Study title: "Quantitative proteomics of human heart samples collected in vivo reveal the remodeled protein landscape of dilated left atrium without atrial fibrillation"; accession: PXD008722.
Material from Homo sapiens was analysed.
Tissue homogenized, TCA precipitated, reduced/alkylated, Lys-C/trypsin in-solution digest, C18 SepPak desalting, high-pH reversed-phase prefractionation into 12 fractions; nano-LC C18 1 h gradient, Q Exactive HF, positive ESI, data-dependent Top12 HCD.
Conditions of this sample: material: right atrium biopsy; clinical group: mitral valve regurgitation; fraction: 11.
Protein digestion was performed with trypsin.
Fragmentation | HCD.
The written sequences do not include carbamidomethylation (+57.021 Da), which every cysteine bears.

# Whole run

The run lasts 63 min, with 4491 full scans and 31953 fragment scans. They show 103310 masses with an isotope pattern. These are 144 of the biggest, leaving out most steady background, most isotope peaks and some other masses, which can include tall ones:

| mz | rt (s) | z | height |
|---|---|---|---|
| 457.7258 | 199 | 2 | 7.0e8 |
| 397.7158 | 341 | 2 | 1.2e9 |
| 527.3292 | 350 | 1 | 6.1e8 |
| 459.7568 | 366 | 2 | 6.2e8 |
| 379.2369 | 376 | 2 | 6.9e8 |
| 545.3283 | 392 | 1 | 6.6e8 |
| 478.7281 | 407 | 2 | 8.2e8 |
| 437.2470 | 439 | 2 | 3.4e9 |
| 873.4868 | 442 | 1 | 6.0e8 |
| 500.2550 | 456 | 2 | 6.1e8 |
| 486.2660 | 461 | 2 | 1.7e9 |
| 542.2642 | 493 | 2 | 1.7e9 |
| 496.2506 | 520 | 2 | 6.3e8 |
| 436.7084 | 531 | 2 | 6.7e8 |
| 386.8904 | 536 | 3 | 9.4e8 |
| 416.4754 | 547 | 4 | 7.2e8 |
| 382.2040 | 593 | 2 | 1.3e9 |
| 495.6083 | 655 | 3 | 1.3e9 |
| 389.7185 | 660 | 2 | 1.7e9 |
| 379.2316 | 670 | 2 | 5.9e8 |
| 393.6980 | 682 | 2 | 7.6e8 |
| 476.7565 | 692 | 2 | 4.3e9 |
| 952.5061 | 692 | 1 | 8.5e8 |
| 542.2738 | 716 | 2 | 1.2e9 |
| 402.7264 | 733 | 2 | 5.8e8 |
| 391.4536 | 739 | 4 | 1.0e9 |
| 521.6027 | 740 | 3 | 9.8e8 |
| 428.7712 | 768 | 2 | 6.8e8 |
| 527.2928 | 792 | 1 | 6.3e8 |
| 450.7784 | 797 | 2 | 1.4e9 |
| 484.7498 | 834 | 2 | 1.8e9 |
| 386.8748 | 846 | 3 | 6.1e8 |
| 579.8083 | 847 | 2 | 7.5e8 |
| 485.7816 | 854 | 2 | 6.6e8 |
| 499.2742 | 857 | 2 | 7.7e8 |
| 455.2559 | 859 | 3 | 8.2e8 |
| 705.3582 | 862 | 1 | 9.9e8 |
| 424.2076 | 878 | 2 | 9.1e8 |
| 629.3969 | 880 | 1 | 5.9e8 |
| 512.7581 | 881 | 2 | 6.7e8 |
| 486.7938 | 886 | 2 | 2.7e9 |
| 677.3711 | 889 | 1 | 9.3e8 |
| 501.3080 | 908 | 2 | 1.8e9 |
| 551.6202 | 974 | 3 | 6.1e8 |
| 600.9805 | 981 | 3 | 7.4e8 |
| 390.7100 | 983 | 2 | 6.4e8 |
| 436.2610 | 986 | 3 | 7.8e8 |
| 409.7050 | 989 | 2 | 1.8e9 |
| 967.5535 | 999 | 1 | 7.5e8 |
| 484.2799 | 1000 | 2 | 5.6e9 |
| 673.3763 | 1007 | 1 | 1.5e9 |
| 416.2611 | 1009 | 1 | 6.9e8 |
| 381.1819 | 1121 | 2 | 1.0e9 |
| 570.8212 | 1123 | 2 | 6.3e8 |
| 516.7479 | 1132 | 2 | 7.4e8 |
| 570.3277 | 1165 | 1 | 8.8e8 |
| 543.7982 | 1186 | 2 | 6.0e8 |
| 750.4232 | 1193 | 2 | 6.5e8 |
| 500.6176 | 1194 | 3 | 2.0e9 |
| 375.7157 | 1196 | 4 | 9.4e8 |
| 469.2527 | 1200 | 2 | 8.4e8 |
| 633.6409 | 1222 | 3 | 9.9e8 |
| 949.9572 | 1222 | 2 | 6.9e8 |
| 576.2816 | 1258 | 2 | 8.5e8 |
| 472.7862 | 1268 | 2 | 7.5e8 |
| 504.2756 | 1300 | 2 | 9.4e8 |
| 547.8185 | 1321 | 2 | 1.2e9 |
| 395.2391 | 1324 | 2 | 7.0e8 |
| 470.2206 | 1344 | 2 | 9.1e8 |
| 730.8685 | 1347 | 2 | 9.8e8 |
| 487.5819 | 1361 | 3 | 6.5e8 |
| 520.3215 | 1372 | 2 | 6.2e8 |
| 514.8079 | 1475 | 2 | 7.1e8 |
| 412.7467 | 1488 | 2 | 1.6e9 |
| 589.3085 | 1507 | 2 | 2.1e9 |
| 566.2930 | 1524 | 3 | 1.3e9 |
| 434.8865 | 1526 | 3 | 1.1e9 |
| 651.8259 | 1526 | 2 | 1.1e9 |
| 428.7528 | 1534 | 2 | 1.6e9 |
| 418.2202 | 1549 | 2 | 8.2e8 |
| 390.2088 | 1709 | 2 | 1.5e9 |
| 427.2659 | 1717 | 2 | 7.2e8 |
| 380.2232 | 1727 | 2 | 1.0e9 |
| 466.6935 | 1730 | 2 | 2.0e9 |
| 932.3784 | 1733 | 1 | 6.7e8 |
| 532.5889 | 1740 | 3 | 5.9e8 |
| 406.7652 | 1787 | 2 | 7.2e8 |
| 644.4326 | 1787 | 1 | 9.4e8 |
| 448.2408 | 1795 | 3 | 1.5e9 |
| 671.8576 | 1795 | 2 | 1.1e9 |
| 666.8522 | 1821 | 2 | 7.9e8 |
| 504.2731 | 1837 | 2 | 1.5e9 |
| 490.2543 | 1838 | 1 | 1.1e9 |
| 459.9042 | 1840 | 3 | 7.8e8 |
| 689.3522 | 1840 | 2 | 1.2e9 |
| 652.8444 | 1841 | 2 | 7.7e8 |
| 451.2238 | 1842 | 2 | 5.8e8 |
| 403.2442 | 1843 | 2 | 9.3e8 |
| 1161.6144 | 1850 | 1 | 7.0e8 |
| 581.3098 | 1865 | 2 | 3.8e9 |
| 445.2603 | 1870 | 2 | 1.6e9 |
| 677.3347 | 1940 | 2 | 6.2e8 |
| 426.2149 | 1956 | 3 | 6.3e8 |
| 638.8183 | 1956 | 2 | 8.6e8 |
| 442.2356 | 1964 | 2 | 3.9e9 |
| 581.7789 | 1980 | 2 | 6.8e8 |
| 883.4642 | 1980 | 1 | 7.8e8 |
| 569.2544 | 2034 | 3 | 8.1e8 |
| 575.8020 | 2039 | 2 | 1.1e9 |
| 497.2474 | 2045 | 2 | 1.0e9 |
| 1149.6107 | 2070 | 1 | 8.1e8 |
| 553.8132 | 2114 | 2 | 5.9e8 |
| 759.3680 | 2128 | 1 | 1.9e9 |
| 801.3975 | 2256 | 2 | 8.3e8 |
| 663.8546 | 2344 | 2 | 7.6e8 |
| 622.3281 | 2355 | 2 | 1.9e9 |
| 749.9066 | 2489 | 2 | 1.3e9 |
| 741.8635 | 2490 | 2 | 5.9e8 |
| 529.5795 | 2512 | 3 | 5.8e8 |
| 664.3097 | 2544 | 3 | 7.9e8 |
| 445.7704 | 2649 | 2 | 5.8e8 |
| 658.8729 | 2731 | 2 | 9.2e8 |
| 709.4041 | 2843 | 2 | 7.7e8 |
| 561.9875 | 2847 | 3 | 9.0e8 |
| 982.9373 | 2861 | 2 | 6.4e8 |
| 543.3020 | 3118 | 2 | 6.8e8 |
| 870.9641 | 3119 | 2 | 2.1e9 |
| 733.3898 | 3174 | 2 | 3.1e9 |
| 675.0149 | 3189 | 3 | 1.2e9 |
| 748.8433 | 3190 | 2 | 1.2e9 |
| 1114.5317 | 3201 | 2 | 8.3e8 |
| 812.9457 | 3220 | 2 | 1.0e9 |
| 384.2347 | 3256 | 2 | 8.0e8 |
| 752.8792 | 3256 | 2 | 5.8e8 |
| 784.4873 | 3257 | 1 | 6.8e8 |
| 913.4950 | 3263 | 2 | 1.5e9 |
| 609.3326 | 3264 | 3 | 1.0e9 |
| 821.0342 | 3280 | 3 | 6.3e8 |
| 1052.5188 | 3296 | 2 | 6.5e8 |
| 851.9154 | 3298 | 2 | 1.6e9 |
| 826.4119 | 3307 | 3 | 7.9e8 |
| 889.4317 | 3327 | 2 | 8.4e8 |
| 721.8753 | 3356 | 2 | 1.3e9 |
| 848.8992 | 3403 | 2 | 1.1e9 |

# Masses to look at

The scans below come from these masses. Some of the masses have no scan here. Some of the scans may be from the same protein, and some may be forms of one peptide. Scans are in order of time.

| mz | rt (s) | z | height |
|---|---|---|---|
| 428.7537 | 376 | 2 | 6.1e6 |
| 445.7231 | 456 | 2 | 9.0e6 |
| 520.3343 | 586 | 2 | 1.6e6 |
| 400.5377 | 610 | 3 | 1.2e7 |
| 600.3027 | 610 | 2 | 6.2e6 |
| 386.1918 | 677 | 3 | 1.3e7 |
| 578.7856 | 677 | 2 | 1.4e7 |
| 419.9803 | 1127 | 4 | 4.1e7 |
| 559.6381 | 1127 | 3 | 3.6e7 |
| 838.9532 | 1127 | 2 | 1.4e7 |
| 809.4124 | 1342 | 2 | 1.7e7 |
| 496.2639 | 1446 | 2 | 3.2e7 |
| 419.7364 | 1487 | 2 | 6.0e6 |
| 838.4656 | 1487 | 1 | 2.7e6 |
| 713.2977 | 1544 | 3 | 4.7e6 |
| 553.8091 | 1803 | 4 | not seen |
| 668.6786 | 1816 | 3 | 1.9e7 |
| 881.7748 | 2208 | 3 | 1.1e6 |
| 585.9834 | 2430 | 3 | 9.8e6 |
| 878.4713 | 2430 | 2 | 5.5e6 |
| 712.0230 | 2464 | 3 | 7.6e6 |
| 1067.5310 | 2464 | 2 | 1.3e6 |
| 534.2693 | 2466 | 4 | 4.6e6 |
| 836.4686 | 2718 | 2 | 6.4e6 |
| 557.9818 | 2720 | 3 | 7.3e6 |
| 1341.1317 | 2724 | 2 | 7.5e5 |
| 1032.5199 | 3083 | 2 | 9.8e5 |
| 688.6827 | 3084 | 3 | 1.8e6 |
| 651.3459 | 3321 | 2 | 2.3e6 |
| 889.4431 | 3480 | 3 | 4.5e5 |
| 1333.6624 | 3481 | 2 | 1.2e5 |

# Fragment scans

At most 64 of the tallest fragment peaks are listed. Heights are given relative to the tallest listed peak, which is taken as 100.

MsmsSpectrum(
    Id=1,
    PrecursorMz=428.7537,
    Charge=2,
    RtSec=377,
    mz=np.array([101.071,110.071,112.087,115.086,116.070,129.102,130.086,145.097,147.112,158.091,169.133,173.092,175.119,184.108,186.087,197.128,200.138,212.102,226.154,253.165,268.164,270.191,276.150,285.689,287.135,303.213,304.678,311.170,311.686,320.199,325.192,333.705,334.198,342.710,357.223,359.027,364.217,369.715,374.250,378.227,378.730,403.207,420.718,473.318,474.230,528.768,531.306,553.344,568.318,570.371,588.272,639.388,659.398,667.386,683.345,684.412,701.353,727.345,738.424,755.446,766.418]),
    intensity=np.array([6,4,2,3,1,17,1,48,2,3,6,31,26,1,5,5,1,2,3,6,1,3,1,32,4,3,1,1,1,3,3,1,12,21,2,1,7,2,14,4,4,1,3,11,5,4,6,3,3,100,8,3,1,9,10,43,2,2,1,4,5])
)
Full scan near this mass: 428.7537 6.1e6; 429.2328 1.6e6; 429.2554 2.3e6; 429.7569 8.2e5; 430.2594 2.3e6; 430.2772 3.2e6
Assigned peaks: 112.087 (imm R-NH3) | 145.097 (a2) | 158.091 (y1-NH3) | 169.133 (internal PV-CO) | 173.092 (b2) | 175.119 (y1) | 184.108 (internal NP-CO) | 186.087 (internal AN) | 197.128 (internal PV) | 200.138 (internal AK) | 212.102 (internal NP) | 268.164 (internal PVA) | 285.689 (y5(2+)) | 287.135 (b3) | 303.213 (y2) | 311.170 (internal NPV) | 334.198 (y6-NH3(2+)) | 342.710 (y6(2+)) | 357.223 (y3-NH3) | 369.715 (y7-NH3(2+)) | 374.250 (y3) | 378.227 (y7(2+)) | 473.318 (y4) | 553.344 (y5-NH3) | 570.371 (y5) | 667.386 (y6-NH3) | 684.412 (y6) | 738.424 (y7-NH3) | 755.446 (y7)
Potential peptides:
1. TANPVAKR, secure
Source protein: Talin-2 (TLN2, Q9Y4G6)
Another precursor seems to contribute: LRNPSDR, 2+, precursor 429.23. Ions: 270.191 (b2) | 474.230 (y4) | 568.318 (b5) | 588.272 (y5) | 683.345 (b6)

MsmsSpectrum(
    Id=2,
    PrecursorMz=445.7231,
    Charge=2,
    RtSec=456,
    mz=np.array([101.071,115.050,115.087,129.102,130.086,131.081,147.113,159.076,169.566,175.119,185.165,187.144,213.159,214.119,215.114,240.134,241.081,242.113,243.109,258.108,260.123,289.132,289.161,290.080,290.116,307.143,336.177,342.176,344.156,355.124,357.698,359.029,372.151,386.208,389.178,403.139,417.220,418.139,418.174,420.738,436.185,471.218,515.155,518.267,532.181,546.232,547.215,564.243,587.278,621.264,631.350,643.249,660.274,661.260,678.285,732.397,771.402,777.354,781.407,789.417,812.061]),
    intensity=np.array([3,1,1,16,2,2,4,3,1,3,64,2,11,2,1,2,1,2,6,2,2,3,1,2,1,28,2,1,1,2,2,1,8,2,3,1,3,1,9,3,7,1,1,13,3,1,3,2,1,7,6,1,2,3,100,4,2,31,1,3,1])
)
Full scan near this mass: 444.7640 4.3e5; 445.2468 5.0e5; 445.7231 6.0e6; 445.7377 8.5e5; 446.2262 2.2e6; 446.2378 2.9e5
Assigned peaks: 101.071 (imm Q) | 115.050 (internal GG) | 129.102 (y1-H2O) | 130.086 (y1-NH3) | 147.113 (y1) | 185.165 (a2) | 213.159 (b2) | 214.119 (internal VGG) | 243.109 (internal GGQ) | 258.108 (internal QE) | 289.132 (y2-H2O) | 290.080 (internal EC) | 290.116 (y2-NH3) | 307.143 (y2) | 342.176 (internal VGGQ) | 372.151 (internal GGQE) | 389.178 (y7(2+)) | 418.139 (internal QEC) | 418.174 (y3-H2O) | 436.185 (y3) | 546.232 (y4-H2O) | 547.215 (y4-NH3) | 564.243 (y4) | 621.264 (y5) | 660.274 (y6-H2O) | 661.260 (y6-NH3) | 678.285 (y6) | 777.354 (y7)
Potential peptides:
1. IVGGQECK, secure
Source protein: Coagulation factor X (F10, P00742)
Another precursor seems to contribute: TGTLTQNR, 2+, precursor 445.74. Ions: 159.076 (b2) | 175.119 (y1) | 260.123 (b3) | 289.161 (y2) | 417.220 (y3) | 518.267 (y4) | 631.350 (y5) | 732.397 (y6) | 789.417 (y7)

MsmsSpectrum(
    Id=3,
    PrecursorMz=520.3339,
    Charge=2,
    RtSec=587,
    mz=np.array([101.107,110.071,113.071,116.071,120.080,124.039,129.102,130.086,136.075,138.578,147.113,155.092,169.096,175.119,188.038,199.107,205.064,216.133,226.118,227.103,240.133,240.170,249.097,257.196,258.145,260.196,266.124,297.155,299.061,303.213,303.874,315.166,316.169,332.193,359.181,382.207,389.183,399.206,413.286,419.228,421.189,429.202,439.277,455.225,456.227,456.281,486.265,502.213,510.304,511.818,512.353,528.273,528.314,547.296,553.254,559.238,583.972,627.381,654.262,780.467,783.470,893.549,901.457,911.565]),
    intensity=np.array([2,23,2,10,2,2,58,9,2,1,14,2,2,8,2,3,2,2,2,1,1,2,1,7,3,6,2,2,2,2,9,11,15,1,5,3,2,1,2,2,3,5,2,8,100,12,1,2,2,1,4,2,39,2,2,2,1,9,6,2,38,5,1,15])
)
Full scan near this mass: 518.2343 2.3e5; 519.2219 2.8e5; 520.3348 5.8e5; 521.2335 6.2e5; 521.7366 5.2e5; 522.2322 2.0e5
Assigned peaks: 101.107 (a1) | 129.102 (y1-H2O) | 130.086 (y1-NH3) | 147.113 (y1) | 216.133 (y5(2+)) | 240.170 (b2-NH3) | 257.196 (b2) | 260.196 (y2) | 382.207 (internal PGGGL) | 413.286 (b4) | 456.281 (y10(2+)) | 511.818 (parent-NH3(2+)) | 512.353 (b5) | 528.314 (y6) | 627.381 (y7) | 780.467 (b9) | 783.470 (y9) | 893.549 (b10) | 911.565 (y10)
Potential peptides:
1. KKGVVPGGGLK, secure
Source protein: Eukaryotic translation initiation factor 3 subunit J (EIF3J, O75822)

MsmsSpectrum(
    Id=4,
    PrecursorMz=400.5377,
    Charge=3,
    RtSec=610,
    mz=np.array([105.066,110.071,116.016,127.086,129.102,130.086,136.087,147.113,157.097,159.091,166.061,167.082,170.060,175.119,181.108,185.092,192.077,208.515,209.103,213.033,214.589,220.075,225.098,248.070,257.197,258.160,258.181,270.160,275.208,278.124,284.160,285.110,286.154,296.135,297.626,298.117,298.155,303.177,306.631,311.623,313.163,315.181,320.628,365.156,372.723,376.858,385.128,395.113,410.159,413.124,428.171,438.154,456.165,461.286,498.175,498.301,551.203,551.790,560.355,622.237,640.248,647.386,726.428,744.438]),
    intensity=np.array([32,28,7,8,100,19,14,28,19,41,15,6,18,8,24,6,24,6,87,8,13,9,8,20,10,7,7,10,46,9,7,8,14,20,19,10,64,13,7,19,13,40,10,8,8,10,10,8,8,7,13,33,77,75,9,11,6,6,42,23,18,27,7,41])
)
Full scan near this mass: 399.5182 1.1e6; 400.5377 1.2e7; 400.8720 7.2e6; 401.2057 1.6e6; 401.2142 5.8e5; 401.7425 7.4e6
Assigned peaks: 110.071 (imm H) | 129.102 (y1-H2O) | 130.086 (y1-NH3) | 147.113 (y1) | 157.097 (internal PS-CO) | 159.091 (imm W) | 167.082 (internal PS-H2O) | 181.108 (a2) | 185.092 (internal PS) | 209.103 (b2) | 220.075 (internal SC-CO) | 225.098 (internal HS) | 248.070 (internal SC) | 257.197 (y2-H2O) | 258.160 (internal VW-CO) | 258.181 (y2-NH3) | 275.208 (y2) | 278.124 (b3-H2O) | 284.160 (internal PSV) | 286.154 (internal VW) | 296.135 (b3) | 311.623 (b6-H2O(2+)) | 315.181 (internal WK) | 320.628 (b6(2+)) | 372.723 (y6(2+)) | 376.858 (y9(3+)) | 385.128 (internal HSC) | 428.171 (a4) | 438.154 (b4-H2O) | 456.165 (b4) | 461.286 (y3) | 560.355 (y4) | 622.237 (b6-H2O) | 640.248 (b6) | 647.386 (y5) | 726.428 (y6-H2O) | 744.438 (y6)
Potential peptides:
1. AHSCPSVWKK, secure
Source protein: Vitamin K-dependent protein S (PROS1, P07225)

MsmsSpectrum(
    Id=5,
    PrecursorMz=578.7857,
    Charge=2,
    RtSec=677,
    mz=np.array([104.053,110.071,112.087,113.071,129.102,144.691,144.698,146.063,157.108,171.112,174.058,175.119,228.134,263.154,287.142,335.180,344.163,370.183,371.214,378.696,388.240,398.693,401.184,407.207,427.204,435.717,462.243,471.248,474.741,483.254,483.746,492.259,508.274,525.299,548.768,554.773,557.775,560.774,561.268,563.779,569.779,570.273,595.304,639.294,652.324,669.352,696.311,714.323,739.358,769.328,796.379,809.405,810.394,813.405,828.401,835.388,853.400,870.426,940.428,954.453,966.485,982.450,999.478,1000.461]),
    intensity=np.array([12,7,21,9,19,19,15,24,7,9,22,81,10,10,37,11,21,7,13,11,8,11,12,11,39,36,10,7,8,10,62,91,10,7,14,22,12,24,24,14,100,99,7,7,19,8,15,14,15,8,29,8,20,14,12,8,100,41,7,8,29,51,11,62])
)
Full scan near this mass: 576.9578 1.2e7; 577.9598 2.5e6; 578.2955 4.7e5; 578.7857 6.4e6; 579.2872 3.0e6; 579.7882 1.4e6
Assigned peaks: 104.053 (imm M) | 110.071 (imm H) | 112.087 (imm R-NH3) | 146.063 (a1) | 157.108 (y1-H2O) | 171.112 (internal LG) | 174.058 (b1) | 175.119 (y1) | 228.134 (internal LGG) | 287.142 (b2) | 335.180 (y6(2+)) | 344.163 (b3) | 370.183 (y7-NH3(2+)) | 371.214 (y3-NH3) | 378.696 (y7(2+)) | 388.240 (y3) | 398.693 (y8-NH3(2+)) | 401.184 (b4) | 407.207 (y8(2+)) | 427.204 (y9-NH3(2+)) | 435.717 (y9(2+)) | 483.254 (y10-H2O(2+)) | 483.746 (y10-NH3(2+)) | 492.259 (y10(2+)) | 508.274 (y4-NH3) | 525.299 (y4) | 569.779 (parent-H2O(2+)) | 570.273 (parent-NH3(2+)) | 595.304 (y5-NH3) | 652.324 (y6-NH3) | 669.352 (y6) | 739.358 (y7-NH3) | 769.328 (b8) | 796.379 (y8-NH3) | 813.405 (y8) | 853.400 (y9-NH3) | 870.426 (y9) | 954.453 (a10) | 966.485 (y10-NH3) | 982.450 (b10)
Potential peptides:
1. (+42.01)-MLGGSGSHGRR, secure
Source protein: Isoform 3 of Caldesmon (CALD1, Q05682-3)

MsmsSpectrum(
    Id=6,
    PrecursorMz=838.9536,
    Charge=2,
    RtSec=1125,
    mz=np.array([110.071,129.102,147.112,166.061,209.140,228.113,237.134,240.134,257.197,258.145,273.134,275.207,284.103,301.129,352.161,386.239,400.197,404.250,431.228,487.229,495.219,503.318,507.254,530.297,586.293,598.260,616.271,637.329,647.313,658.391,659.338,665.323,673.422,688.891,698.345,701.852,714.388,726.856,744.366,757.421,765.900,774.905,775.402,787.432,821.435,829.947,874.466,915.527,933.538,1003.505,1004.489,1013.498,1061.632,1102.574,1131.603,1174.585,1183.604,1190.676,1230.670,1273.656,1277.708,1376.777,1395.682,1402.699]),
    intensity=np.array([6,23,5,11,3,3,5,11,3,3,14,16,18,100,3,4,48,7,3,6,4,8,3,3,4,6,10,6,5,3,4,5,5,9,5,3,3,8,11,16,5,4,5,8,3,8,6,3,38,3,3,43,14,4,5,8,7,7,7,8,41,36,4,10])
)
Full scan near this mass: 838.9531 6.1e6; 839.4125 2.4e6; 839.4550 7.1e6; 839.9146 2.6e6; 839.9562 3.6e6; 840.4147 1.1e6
Assigned peaks: 110.071 (imm H) | 129.102 (y1-H2O) | 147.112 (y1) | 209.140 (internal HV-CO) | 237.134 (internal HV) | 240.134 (internal EK-H2O) | 257.197 (y2-H2O) | 258.145 (internal EK) | 273.134 (a2) | 275.207 (y2) | 301.129 (b2) | 386.239 (y3-H2O) | 400.197 (b3) | 404.250 (y3) | 431.228 (internal PYGI) | 487.229 (b4) | 503.318 (y4) | 530.297 (internal PYGIV) | 598.260 (b5-H2O) | 616.271 (b5) | 637.329 (b11(2+)) | 659.338 (internal PYGIVE) | 673.422 (y6) | 688.891 (y12(2+)) | 701.852 (b12(2+)) | 744.366 (b6) | 757.421 (y13(2+)) | 765.900 (b13(2+)) | 829.947 (parent-H2O(2+)) | 915.527 (y8-H2O) | 933.538 (y8) | 1004.489 (b8) | 1061.632 (y9) | 1174.585 (b10) | 1190.676 (y10) | 1273.656 (b11) | 1277.708 (y11) | 1376.777 (y12) | 1402.699 (b12)
Potential peptides:
1. YHVSEKPYGIVEKK, secure
Source protein: NADH dehydrogenase [ubiquinone] 1 beta subcomplex subunit 6 (NDUFB6, O95139)

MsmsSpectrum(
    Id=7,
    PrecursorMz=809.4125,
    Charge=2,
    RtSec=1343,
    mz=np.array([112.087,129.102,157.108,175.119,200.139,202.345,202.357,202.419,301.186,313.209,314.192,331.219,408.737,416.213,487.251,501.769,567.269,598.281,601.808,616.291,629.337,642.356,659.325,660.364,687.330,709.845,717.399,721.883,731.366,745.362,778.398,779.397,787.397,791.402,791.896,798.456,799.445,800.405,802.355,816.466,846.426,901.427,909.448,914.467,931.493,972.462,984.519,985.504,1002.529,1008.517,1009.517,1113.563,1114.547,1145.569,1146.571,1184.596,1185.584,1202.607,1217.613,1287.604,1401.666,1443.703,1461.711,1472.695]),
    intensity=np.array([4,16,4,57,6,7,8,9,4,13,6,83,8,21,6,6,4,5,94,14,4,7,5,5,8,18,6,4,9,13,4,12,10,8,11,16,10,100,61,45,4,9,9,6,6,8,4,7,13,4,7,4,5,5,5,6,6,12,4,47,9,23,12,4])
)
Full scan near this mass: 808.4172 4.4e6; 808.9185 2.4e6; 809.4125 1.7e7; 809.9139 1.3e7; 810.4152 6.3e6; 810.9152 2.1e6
Assigned peaks: none made
Potential peptides: none found

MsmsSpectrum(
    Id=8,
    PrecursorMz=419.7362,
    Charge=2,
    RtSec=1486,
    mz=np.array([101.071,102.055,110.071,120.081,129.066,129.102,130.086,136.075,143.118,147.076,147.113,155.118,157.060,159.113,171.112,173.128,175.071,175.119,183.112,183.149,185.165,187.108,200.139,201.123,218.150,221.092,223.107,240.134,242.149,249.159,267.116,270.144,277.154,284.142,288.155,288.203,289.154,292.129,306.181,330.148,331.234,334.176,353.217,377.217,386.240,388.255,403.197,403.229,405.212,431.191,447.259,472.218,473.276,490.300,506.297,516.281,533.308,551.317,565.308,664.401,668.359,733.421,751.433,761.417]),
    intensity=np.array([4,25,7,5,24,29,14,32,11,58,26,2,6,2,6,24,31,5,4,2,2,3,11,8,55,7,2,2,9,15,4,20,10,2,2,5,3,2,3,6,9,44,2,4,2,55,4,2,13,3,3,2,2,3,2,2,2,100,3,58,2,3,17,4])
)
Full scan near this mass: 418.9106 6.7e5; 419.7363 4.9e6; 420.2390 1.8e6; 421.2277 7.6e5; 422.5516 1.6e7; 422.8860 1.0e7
Assigned peaks: 129.102 (y1-H2O) | 130.086 (y1-NH3) | 136.075 (imm Y) | 143.118 (internal GI-CO) | 147.076 (a2) | 147.113 (y1) | 157.060 (b2-H2O) | 171.112 (internal GI) | 175.071 (b2) | 200.139 (y2-H2O) | 201.123 (y2-NH3) | 218.150 (y2) | 221.092 (internal YG) | 242.149 (internal GIA) | 249.159 (internal LY-CO) | 270.144 (b3-H2O) | 277.154 (internal LY) | 288.155 (b3) | 331.234 (y3) | 334.176 (internal LYG) | 388.255 (y4) | 405.212 (internal YGIA) | 447.259 (internal LYGI) | 551.317 (y5) | 664.401 (y6) | 733.421 (y7-H2O) | 751.433 (y7)
Potential peptides:
1. SSLYGIAK, secure
Source protein: DENN domain-containing protein 4C (DENND4C, Q5VZ89)

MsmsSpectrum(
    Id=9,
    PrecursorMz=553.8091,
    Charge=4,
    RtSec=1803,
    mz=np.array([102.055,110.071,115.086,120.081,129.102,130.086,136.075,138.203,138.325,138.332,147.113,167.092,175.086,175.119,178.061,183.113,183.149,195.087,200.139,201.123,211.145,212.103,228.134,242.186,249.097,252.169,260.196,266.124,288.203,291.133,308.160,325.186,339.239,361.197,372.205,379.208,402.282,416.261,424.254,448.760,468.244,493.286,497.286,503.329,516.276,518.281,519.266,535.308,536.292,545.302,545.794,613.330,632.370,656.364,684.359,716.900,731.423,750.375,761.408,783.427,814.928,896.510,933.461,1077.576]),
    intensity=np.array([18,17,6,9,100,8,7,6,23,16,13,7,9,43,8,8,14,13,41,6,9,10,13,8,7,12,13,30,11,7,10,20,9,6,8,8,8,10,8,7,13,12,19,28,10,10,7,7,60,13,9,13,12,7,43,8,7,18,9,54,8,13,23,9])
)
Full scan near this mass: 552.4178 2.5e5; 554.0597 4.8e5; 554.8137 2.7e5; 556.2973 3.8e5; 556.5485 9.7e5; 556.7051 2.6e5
Assigned peaks: none made
Potential peptides: no peptide assigned

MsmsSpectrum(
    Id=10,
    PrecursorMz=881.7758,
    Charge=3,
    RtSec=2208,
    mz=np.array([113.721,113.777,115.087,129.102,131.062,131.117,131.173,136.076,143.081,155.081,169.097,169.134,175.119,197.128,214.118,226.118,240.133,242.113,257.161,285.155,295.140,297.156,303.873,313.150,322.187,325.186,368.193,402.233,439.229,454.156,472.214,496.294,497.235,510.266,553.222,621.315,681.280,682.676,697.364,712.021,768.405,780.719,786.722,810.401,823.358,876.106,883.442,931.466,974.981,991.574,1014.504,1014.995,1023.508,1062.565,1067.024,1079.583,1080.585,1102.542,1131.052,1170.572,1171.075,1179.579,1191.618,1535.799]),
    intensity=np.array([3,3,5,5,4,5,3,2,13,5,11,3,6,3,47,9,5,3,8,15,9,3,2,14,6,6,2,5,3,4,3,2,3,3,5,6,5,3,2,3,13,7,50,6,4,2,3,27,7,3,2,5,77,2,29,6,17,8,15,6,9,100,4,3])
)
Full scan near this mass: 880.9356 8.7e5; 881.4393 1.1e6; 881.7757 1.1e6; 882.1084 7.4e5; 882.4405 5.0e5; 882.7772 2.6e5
Assigned peaks: none made
Potential peptides: unassigned

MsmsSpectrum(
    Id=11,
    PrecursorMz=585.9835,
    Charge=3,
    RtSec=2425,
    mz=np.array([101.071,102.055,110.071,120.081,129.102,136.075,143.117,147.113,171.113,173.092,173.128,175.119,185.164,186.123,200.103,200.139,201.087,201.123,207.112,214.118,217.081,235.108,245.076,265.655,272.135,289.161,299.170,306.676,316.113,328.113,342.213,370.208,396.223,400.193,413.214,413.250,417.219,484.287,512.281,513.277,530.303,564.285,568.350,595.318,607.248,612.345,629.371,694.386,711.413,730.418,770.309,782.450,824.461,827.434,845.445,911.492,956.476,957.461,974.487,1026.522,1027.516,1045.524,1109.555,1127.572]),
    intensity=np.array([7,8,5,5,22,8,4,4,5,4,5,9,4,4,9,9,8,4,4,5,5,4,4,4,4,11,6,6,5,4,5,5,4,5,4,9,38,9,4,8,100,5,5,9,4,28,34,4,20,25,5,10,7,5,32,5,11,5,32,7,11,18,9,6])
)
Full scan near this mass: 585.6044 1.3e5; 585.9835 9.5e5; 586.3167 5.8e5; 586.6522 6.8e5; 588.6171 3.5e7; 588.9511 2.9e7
Assigned peaks: 101.071 (imm Q) | 102.055 (imm E) | 143.117 (internal VA-CO) | 171.113 (internal VA) | 173.092 (internal AE-CO) | 173.128 (internal TV-CO) | 175.119 (y1) | 186.123 (internal NV-CO) | 200.103 (internal AQ) | 200.139 (b2) | 201.087 (internal AE) | 201.123 (internal TV) | 214.118 (internal NV) | 217.081 (internal DT) | 245.076 (internal ED) | 265.655 (y4(2+)) | 272.135 (y2-NH3) | 289.161 (y2) | 299.170 (internal VAQ) | 306.676 (b6(2+)) | 316.113 (internal AED) | 342.213 (internal KNV) | 370.208 (internal AQVA) | 396.223 (b4-NH3) | 400.193 (y3-NH3) | 413.214 (internal NVAQ) | 413.250 (b4) | 417.219 (y3) | 484.287 (b5) | 513.277 (y4-NH3) | 530.303 (y4) | 564.285 (b11(2+)) | 595.318 (b6-NH3) | 612.345 (b6) | 629.371 (y5) | 694.386 (b7-NH3) | 711.413 (b7) | 730.418 (y6) | 782.450 (b8) | 827.434 (y7-H2O) | 845.445 (y7) | 911.492 (b9) | 956.476 (y8-H2O) | 957.461 (y8-NH3) | 974.487 (y8) | 1026.522 (b10) | 1027.516 (y9-H2O) | 1045.524 (y9) | 1109.555 (b11-H2O) | 1127.572 (b11)
Potential peptides:
1. AKNVAQVAEDTVLQNR, probable
Source protein: Talin-2 (TLN2, Q9Y4G6)

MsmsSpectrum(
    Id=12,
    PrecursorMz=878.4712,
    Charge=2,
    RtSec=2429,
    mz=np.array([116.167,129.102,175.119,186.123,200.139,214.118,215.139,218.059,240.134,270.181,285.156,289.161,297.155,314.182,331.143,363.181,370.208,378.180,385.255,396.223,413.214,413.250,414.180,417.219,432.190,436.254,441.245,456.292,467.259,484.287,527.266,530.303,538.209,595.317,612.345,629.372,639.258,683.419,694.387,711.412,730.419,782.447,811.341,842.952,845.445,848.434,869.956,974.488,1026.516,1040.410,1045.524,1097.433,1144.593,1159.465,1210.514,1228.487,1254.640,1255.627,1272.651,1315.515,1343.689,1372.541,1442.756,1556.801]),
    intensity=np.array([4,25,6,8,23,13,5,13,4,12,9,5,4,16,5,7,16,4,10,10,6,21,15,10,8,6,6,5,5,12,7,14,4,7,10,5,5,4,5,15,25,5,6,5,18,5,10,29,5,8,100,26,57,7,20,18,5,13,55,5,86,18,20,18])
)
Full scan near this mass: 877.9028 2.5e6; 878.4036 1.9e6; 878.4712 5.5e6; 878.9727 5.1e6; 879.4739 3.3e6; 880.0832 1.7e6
The same neutral mass as scan 11, at another charge and at about the same time. Recurring here: that scan's y2, y3, y4, y5, y6, y7, y8 and y9.
Assigned peaks: 175.119 (y1) | 186.123 (internal NV-CO) | 200.139 (b2) | 214.118 (internal NV) | 285.156 (internal NVA) | 289.161 (y2) | 297.155 (b3-NH3) | 314.182 (b3) | 370.208 (internal AQVA) | 385.255 (a4) | 396.223 (b4-NH3) | 413.214 (internal NVAQ) | 413.250 (b4) | 417.219 (y3) | 456.292 (a5) | 467.259 (b5-NH3) | 484.287 (b5) | 530.303 (y4) | 595.317 (b6-NH3) | 612.345 (b6) | 629.372 (y5) | 683.419 (a7) | 694.387 (b7-NH3) | 711.412 (b7) | 730.419 (y6) | 782.447 (b8) | 842.952 (y15(2+)) | 845.445 (y7) | 869.956 (parent-NH3(2+)) | 974.488 (y8) | 1026.516 (b10) | 1045.524 (y9) | 1144.593 (y10) | 1254.640 (y11-H2O) | 1255.627 (y11-NH3) | 1272.651 (y11) | 1343.689 (y12) | 1442.756 (y13) | 1556.801 (y14)
Potential peptides:
1. AKNVAQVAEDTVLQNR, secure
Source protein: Talin-2 (TLN2, Q9Y4G6)
Another precursor seems to contribute: GCITIIGGGDTATCCAK, 2+, precursor 877.90. Ions: 218.059 (b2) | 331.143 (b3) | 378.180 (y3) | 432.190 (b4) | 538.209 (y4) | 639.258 (y5) | 811.341 (y7) | 1040.410 (y10) | 1097.433 (y11) | 1210.514 (y12)

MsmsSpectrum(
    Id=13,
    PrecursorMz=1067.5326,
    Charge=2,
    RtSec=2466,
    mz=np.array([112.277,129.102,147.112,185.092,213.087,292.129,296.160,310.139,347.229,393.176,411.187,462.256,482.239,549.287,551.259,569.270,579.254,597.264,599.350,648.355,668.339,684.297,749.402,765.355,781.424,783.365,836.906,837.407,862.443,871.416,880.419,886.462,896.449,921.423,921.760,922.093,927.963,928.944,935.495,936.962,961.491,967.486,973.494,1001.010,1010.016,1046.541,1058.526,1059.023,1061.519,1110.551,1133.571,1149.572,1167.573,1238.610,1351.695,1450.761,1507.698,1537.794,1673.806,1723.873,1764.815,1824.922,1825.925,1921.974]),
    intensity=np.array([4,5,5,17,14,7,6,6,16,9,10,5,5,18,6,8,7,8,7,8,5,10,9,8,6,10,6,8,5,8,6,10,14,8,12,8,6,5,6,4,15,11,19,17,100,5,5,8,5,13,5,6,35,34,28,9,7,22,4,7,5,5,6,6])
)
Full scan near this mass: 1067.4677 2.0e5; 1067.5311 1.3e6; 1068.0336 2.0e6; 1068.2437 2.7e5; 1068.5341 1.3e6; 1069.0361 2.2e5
Assigned peaks: 129.102 (y1-H2O) | 147.112 (y1) | 185.092 (a2) | 213.087 (b2) | 292.129 (b3-H2O) | 296.160 (internal PPT) | 310.139 (b3) | 347.229 (y3) | 393.176 (b4-H2O) | 411.187 (b4) | 462.256 (y4) | 482.239 (internal PPTW) | 549.287 (y5) | 569.270 (a5) | 579.254 (b5-H2O) | 597.264 (b5) | 648.355 (y6) | 668.339 (internal PPTWSV) | 684.297 (b6) | 749.402 (y7) | 765.355 (b7-H2O) | 783.365 (b7) | 836.906 (b16(2+)) | 837.407 (b16(2+)+i) | 862.443 (y16(2+)) | 886.462 (y8) | 896.449 (b8) | 961.491 (y18(2+)) | 967.486 (b9) | 973.494 (y9) | 1001.010 (y19-H2O(2+)) | 1010.016 (y19(2+)) | 1058.526 (parent-H2O(2+)) | 1059.023 (parent-NH3(2+)) | 1110.551 (y10) | 1149.572 (y11-H2O) | 1167.573 (y11) | 1238.610 (y12) | 1351.695 (y13) | 1450.761 (y14) | 1537.794 (y15) | 1723.873 (y16) | 1824.922 (y17) | 1825.925 (y17+i) | 1921.974 (y18)
Potential peptides:
1. DPPTWSVLAGHSHTVSDSIK, secure
Source protein: Talin-2 (TLN2, Q9Y4G6)

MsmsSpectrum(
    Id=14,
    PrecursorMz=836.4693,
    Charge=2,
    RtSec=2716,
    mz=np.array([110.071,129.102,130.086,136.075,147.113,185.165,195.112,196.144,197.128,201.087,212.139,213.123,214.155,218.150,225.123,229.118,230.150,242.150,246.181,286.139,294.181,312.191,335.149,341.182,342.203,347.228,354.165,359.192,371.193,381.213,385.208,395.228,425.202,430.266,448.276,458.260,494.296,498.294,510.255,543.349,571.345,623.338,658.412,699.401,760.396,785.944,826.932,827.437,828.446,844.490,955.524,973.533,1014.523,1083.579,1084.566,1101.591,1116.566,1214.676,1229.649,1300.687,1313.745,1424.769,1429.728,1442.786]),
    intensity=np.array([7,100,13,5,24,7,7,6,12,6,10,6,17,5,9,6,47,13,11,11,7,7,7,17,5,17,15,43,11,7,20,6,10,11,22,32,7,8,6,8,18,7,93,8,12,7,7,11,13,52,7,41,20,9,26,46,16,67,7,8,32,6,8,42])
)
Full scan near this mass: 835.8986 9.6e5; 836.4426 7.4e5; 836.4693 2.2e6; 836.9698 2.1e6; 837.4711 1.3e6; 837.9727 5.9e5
Assigned peaks: 129.102 (y1-H2O) | 130.086 (y1-NH3) | 147.113 (y1) | 212.139 (b2-H2O) | 213.123 (b2-NH3) | 214.155 (internal LQ-CO) | 229.118 (internal EV) | 230.150 (b2) | 242.150 (internal LQ) | 246.181 (y2) | 294.181 (internal PLT-H2O) | 312.191 (internal PLT) | 341.182 (b3-H2O) | 342.203 (internal EVL) | 347.228 (y3) | 359.192 (b3) | 371.193 (internal LQE) | 430.266 (y4-H2O) | 448.276 (y4) | 458.260 (b4) | 543.349 (y5-H2O) | 571.345 (b5) | 658.412 (y6) | 699.401 (b6) | 785.944 (y13(2+)) | 828.446 (b7) | 844.490 (y7) | 955.524 (y8-H2O) | 973.533 (y8) | 1014.523 (b8) | 1083.579 (y9-H2O) | 1084.566 (y9-NH3) | 1101.591 (y9) | 1214.676 (y10) | 1313.745 (y11) | 1424.769 (y12-H2O) | 1442.786 (y12)
Potential peptides:
1. TKEVLQEWPLTTVK, secure
Source protein: Talin-2 (TLN2, Q9Y4G6)

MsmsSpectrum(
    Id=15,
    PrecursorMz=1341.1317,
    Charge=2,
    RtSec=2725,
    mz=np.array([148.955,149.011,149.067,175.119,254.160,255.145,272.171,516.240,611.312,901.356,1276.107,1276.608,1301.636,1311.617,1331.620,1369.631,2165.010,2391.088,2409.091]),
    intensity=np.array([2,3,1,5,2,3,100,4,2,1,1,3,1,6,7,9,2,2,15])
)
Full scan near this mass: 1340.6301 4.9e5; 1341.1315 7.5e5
Assigned peaks: 175.119 (y1) | 254.160 (y2-H2O) | 255.145 (y2-NH3) | 272.171 (y2) | 516.240 (y4) | 611.312 (b5) | 1276.107 (y23(2+)) | 1276.608 (y23(2+)+i) | 1311.617 (y11) | 1331.620 (parent-H2O(2+)) | 1369.631 (b13) | 2165.010 (b20) | 2391.088 (b22-H2O) | 2409.091 (b22)
Potential peptides:
1. ERVPEAQTGQASDYGLFLSDEDPR at M+1, probable
Source protein: Talin-2 (TLN2, Q9Y4G6)

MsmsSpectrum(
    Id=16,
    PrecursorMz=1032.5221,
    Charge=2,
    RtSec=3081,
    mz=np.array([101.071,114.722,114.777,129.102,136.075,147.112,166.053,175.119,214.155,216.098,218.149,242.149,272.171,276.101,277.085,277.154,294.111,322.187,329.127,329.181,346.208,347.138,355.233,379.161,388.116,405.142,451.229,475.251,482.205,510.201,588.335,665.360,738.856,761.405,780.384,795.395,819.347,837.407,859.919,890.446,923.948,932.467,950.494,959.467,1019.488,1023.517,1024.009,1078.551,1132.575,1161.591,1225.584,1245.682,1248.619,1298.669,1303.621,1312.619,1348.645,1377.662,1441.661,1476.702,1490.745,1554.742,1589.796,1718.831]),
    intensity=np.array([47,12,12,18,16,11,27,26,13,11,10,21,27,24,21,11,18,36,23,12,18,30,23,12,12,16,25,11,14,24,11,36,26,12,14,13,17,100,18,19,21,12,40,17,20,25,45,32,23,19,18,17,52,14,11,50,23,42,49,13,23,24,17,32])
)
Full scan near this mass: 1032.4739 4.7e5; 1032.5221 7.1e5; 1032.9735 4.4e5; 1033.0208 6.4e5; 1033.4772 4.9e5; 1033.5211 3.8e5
Assigned peaks: 101.071 (imm Q) | 129.102 (y1-H2O) | 147.112 (y1) | 218.149 (y2) | 329.181 (y3-NH3) | 346.208 (y3) | 475.251 (y4) | 588.335 (y5) | 738.856 (b13(2+)) | 761.405 (b7) | 795.395 (b14(2+)) | 859.919 (b15(2+)) | 890.446 (b8) | 923.948 (b16(2+)) | 932.467 (y8) | 959.467 (b17(2+)) | 1019.488 (b9) | 1023.517 (parent-H2O(2+)) | 1024.009 (parent-NH3(2+)) | 1132.575 (b10) | 1348.645 (b12) | 1476.702 (b13) | 1589.796 (b14) | 1718.831 (b15)
Potential peptides:
1. (-17.03)-QRHATALEELSEQLEQAK, secure
Source protein: Myosin-10 (MYH10, P35580)

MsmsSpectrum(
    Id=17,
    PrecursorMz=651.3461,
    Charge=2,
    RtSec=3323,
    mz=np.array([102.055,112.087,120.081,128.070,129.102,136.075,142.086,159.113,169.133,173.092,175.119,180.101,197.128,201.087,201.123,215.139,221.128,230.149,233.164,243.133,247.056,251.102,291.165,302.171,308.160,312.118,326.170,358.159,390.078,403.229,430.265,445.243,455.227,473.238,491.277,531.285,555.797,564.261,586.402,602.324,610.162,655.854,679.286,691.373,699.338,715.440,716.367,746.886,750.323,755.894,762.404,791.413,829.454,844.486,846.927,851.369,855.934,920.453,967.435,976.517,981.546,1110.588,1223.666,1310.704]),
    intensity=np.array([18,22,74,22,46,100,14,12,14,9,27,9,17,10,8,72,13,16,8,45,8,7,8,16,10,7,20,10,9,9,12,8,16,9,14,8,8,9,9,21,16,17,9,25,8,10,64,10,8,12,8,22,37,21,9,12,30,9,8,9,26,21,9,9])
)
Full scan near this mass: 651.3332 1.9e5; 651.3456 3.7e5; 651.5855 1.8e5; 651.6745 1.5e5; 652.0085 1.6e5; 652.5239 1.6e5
Assigned peaks: 112.087 (imm R-NH3) | 120.081 (imm F) | 175.119 (y1) | 197.128 (a2) | 308.160 (b3-H2O) | 326.170 (b3) | 403.229 (y3) | 445.243 (a4) | 455.227 (b4-H2O) | 473.238 (b4) | 531.285 (y4) | 602.324 (y5) | 699.338 (y6-NH3) | 716.367 (y6) | 829.454 (y7) | 976.517 (y8)
Potential peptides:
1. (-17.03)-QITFLNAQIDR, secure
Source protein: Regulator of G-protein signaling 6 (RGS6, P49758)

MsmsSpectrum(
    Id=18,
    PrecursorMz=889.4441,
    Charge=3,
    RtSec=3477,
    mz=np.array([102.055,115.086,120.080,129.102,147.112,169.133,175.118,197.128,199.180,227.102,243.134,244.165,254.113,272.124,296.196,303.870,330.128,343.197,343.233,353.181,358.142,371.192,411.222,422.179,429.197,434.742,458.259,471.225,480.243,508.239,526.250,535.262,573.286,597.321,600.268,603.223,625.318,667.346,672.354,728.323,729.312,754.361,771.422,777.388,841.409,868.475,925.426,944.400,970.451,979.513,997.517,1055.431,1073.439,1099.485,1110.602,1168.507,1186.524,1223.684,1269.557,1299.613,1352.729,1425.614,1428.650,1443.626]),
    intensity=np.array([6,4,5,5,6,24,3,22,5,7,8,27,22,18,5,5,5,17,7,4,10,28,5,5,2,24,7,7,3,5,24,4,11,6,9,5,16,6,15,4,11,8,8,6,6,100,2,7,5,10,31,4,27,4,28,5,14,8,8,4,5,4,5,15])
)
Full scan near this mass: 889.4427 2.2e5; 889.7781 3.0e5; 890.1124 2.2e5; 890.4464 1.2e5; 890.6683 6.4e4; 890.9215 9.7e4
Assigned peaks: 102.055 (imm E) | 129.102 (y1-H2O) | 147.112 (y1) | 169.133 (internal PV-CO) | 197.128 (internal PV) | 227.102 (internal PE) | 243.134 (internal LE) | 244.165 (y2) | 254.113 (b3-H2O) | 272.124 (b3) | 296.196 (internal PVV) | 330.128 (internal VDD) | 343.197 (a4) | 343.233 (y3) | 353.181 (b4-H2O) | 358.142 (internal PEM) | 371.192 (b4) | 411.222 (internal PVVD) | 429.197 (internal VVDD) | 434.742 (y8(2+)) | 458.259 (y4) | 471.225 (internal PEML) | 526.250 (internal PVVDD) | 573.286 (y5) | 600.268 (internal PEMLE) | 625.318 (internal PVVDDV) | 667.346 (internal PVPEML) | 672.354 (y6) | 728.323 (b7) | 729.312 (internal PEMLEE) | 771.422 (y7) | 841.409 (b8) | 868.475 (y8) | 970.451 (b9) | 979.513 (y9-H2O) | 997.517 (y9) | 1099.485 (b10) | 1110.602 (y10) | 1168.507 (b11-H2O) | 1186.524 (b11) | 1223.684 (y11) | 1352.729 (y12) | 1425.614 (b13-H2O) | 1443.626 (b13)
Potential peptides:
1. SSPVPEMLEESQELLEPVVDDVPK, secure
Source protein: DENN domain-containing protein 4C (DENND4C, Q5VZ89)

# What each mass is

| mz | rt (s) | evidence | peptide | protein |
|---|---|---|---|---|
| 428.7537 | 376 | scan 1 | TANPVAKR | TLN2 |
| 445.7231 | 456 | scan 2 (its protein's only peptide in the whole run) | IVGGQECK | F10 (rests on one peptide) |
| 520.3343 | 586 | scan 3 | KKGVVPGGGLK | EIF3J |
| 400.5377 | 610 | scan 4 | AHSCPSVWKK | PROS1 |
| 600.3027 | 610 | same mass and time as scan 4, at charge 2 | AHSCPSVWKK | PROS1 |
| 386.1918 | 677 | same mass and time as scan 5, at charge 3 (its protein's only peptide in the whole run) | (+42.01)-MLGGSGSHGRR | CALD1 (rests on one peptide) |
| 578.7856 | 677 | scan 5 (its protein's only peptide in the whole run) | (+42.01)-MLGGSGSHGRR | CALD1 (rests on one peptide) |
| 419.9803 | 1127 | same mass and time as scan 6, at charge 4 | YHVSEKPYGIVEKK | NDUFB6 |
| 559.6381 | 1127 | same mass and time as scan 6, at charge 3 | YHVSEKPYGIVEKK | NDUFB6 |
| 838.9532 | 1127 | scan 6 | YHVSEKPYGIVEKK | NDUFB6 |
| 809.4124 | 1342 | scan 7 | not assigned | - |
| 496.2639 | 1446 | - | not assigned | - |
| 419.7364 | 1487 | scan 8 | SSLYGIAK | DENND4C |
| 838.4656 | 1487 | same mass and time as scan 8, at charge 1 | SSLYGIAK | DENND4C |
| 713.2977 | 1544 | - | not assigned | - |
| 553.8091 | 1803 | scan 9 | not assigned | - |
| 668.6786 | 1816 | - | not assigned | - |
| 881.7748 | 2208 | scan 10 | not assigned | - |
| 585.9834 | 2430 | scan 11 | AKNVAQVAEDTVLQNR | TLN2 |
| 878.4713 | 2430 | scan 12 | AKNVAQVAEDTVLQNR | TLN2 |
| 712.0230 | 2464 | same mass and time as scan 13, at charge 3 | DPPTWSVLAGHSHTVSDSIK | TLN2 |
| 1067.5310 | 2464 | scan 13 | DPPTWSVLAGHSHTVSDSIK | TLN2 |
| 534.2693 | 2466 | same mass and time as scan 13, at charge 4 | DPPTWSVLAGHSHTVSDSIK | TLN2 |
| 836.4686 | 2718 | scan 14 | TKEVLQEWPLTTVK | TLN2 |
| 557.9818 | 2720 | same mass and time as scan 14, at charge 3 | TKEVLQEWPLTTVK | TLN2 |
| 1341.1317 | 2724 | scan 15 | ERVPEAQTGQASDYGLFLSDEDPR at M+1 | TLN2 |
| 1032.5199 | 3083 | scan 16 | (-17.03)-QRHATALEELSEQLEQAK | MYH10 |
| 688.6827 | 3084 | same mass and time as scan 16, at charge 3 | (-17.03)-QRHATALEELSEQLEQAK | MYH10 |
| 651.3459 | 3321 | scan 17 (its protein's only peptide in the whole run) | (-17.03)-QITFLNAQIDR | RGS6 (rests on one peptide) |
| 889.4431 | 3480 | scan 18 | SSPVPEMLEESQELLEPVVDDVPK | DENND4C |
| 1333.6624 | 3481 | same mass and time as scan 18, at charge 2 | SSPVPEMLEESQELLEPVVDDVPK | DENND4C |

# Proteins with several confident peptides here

- Scans 1, 11, 12, 13, 14 and 15: 5 peptides of Talin-2 (TLN2, Q9Y4G6). These scans cover residues 36-59, 347-360, 689-704, 1518-1525 and 1628-1647 of its 2542 residues.
- Scans 8 and 18: 2 peptides of DENN domain-containing protein 4C (DENND4C, Q5VZ89). These scans cover residues 1125-1148 and 1183-1190 of its 1909 residues.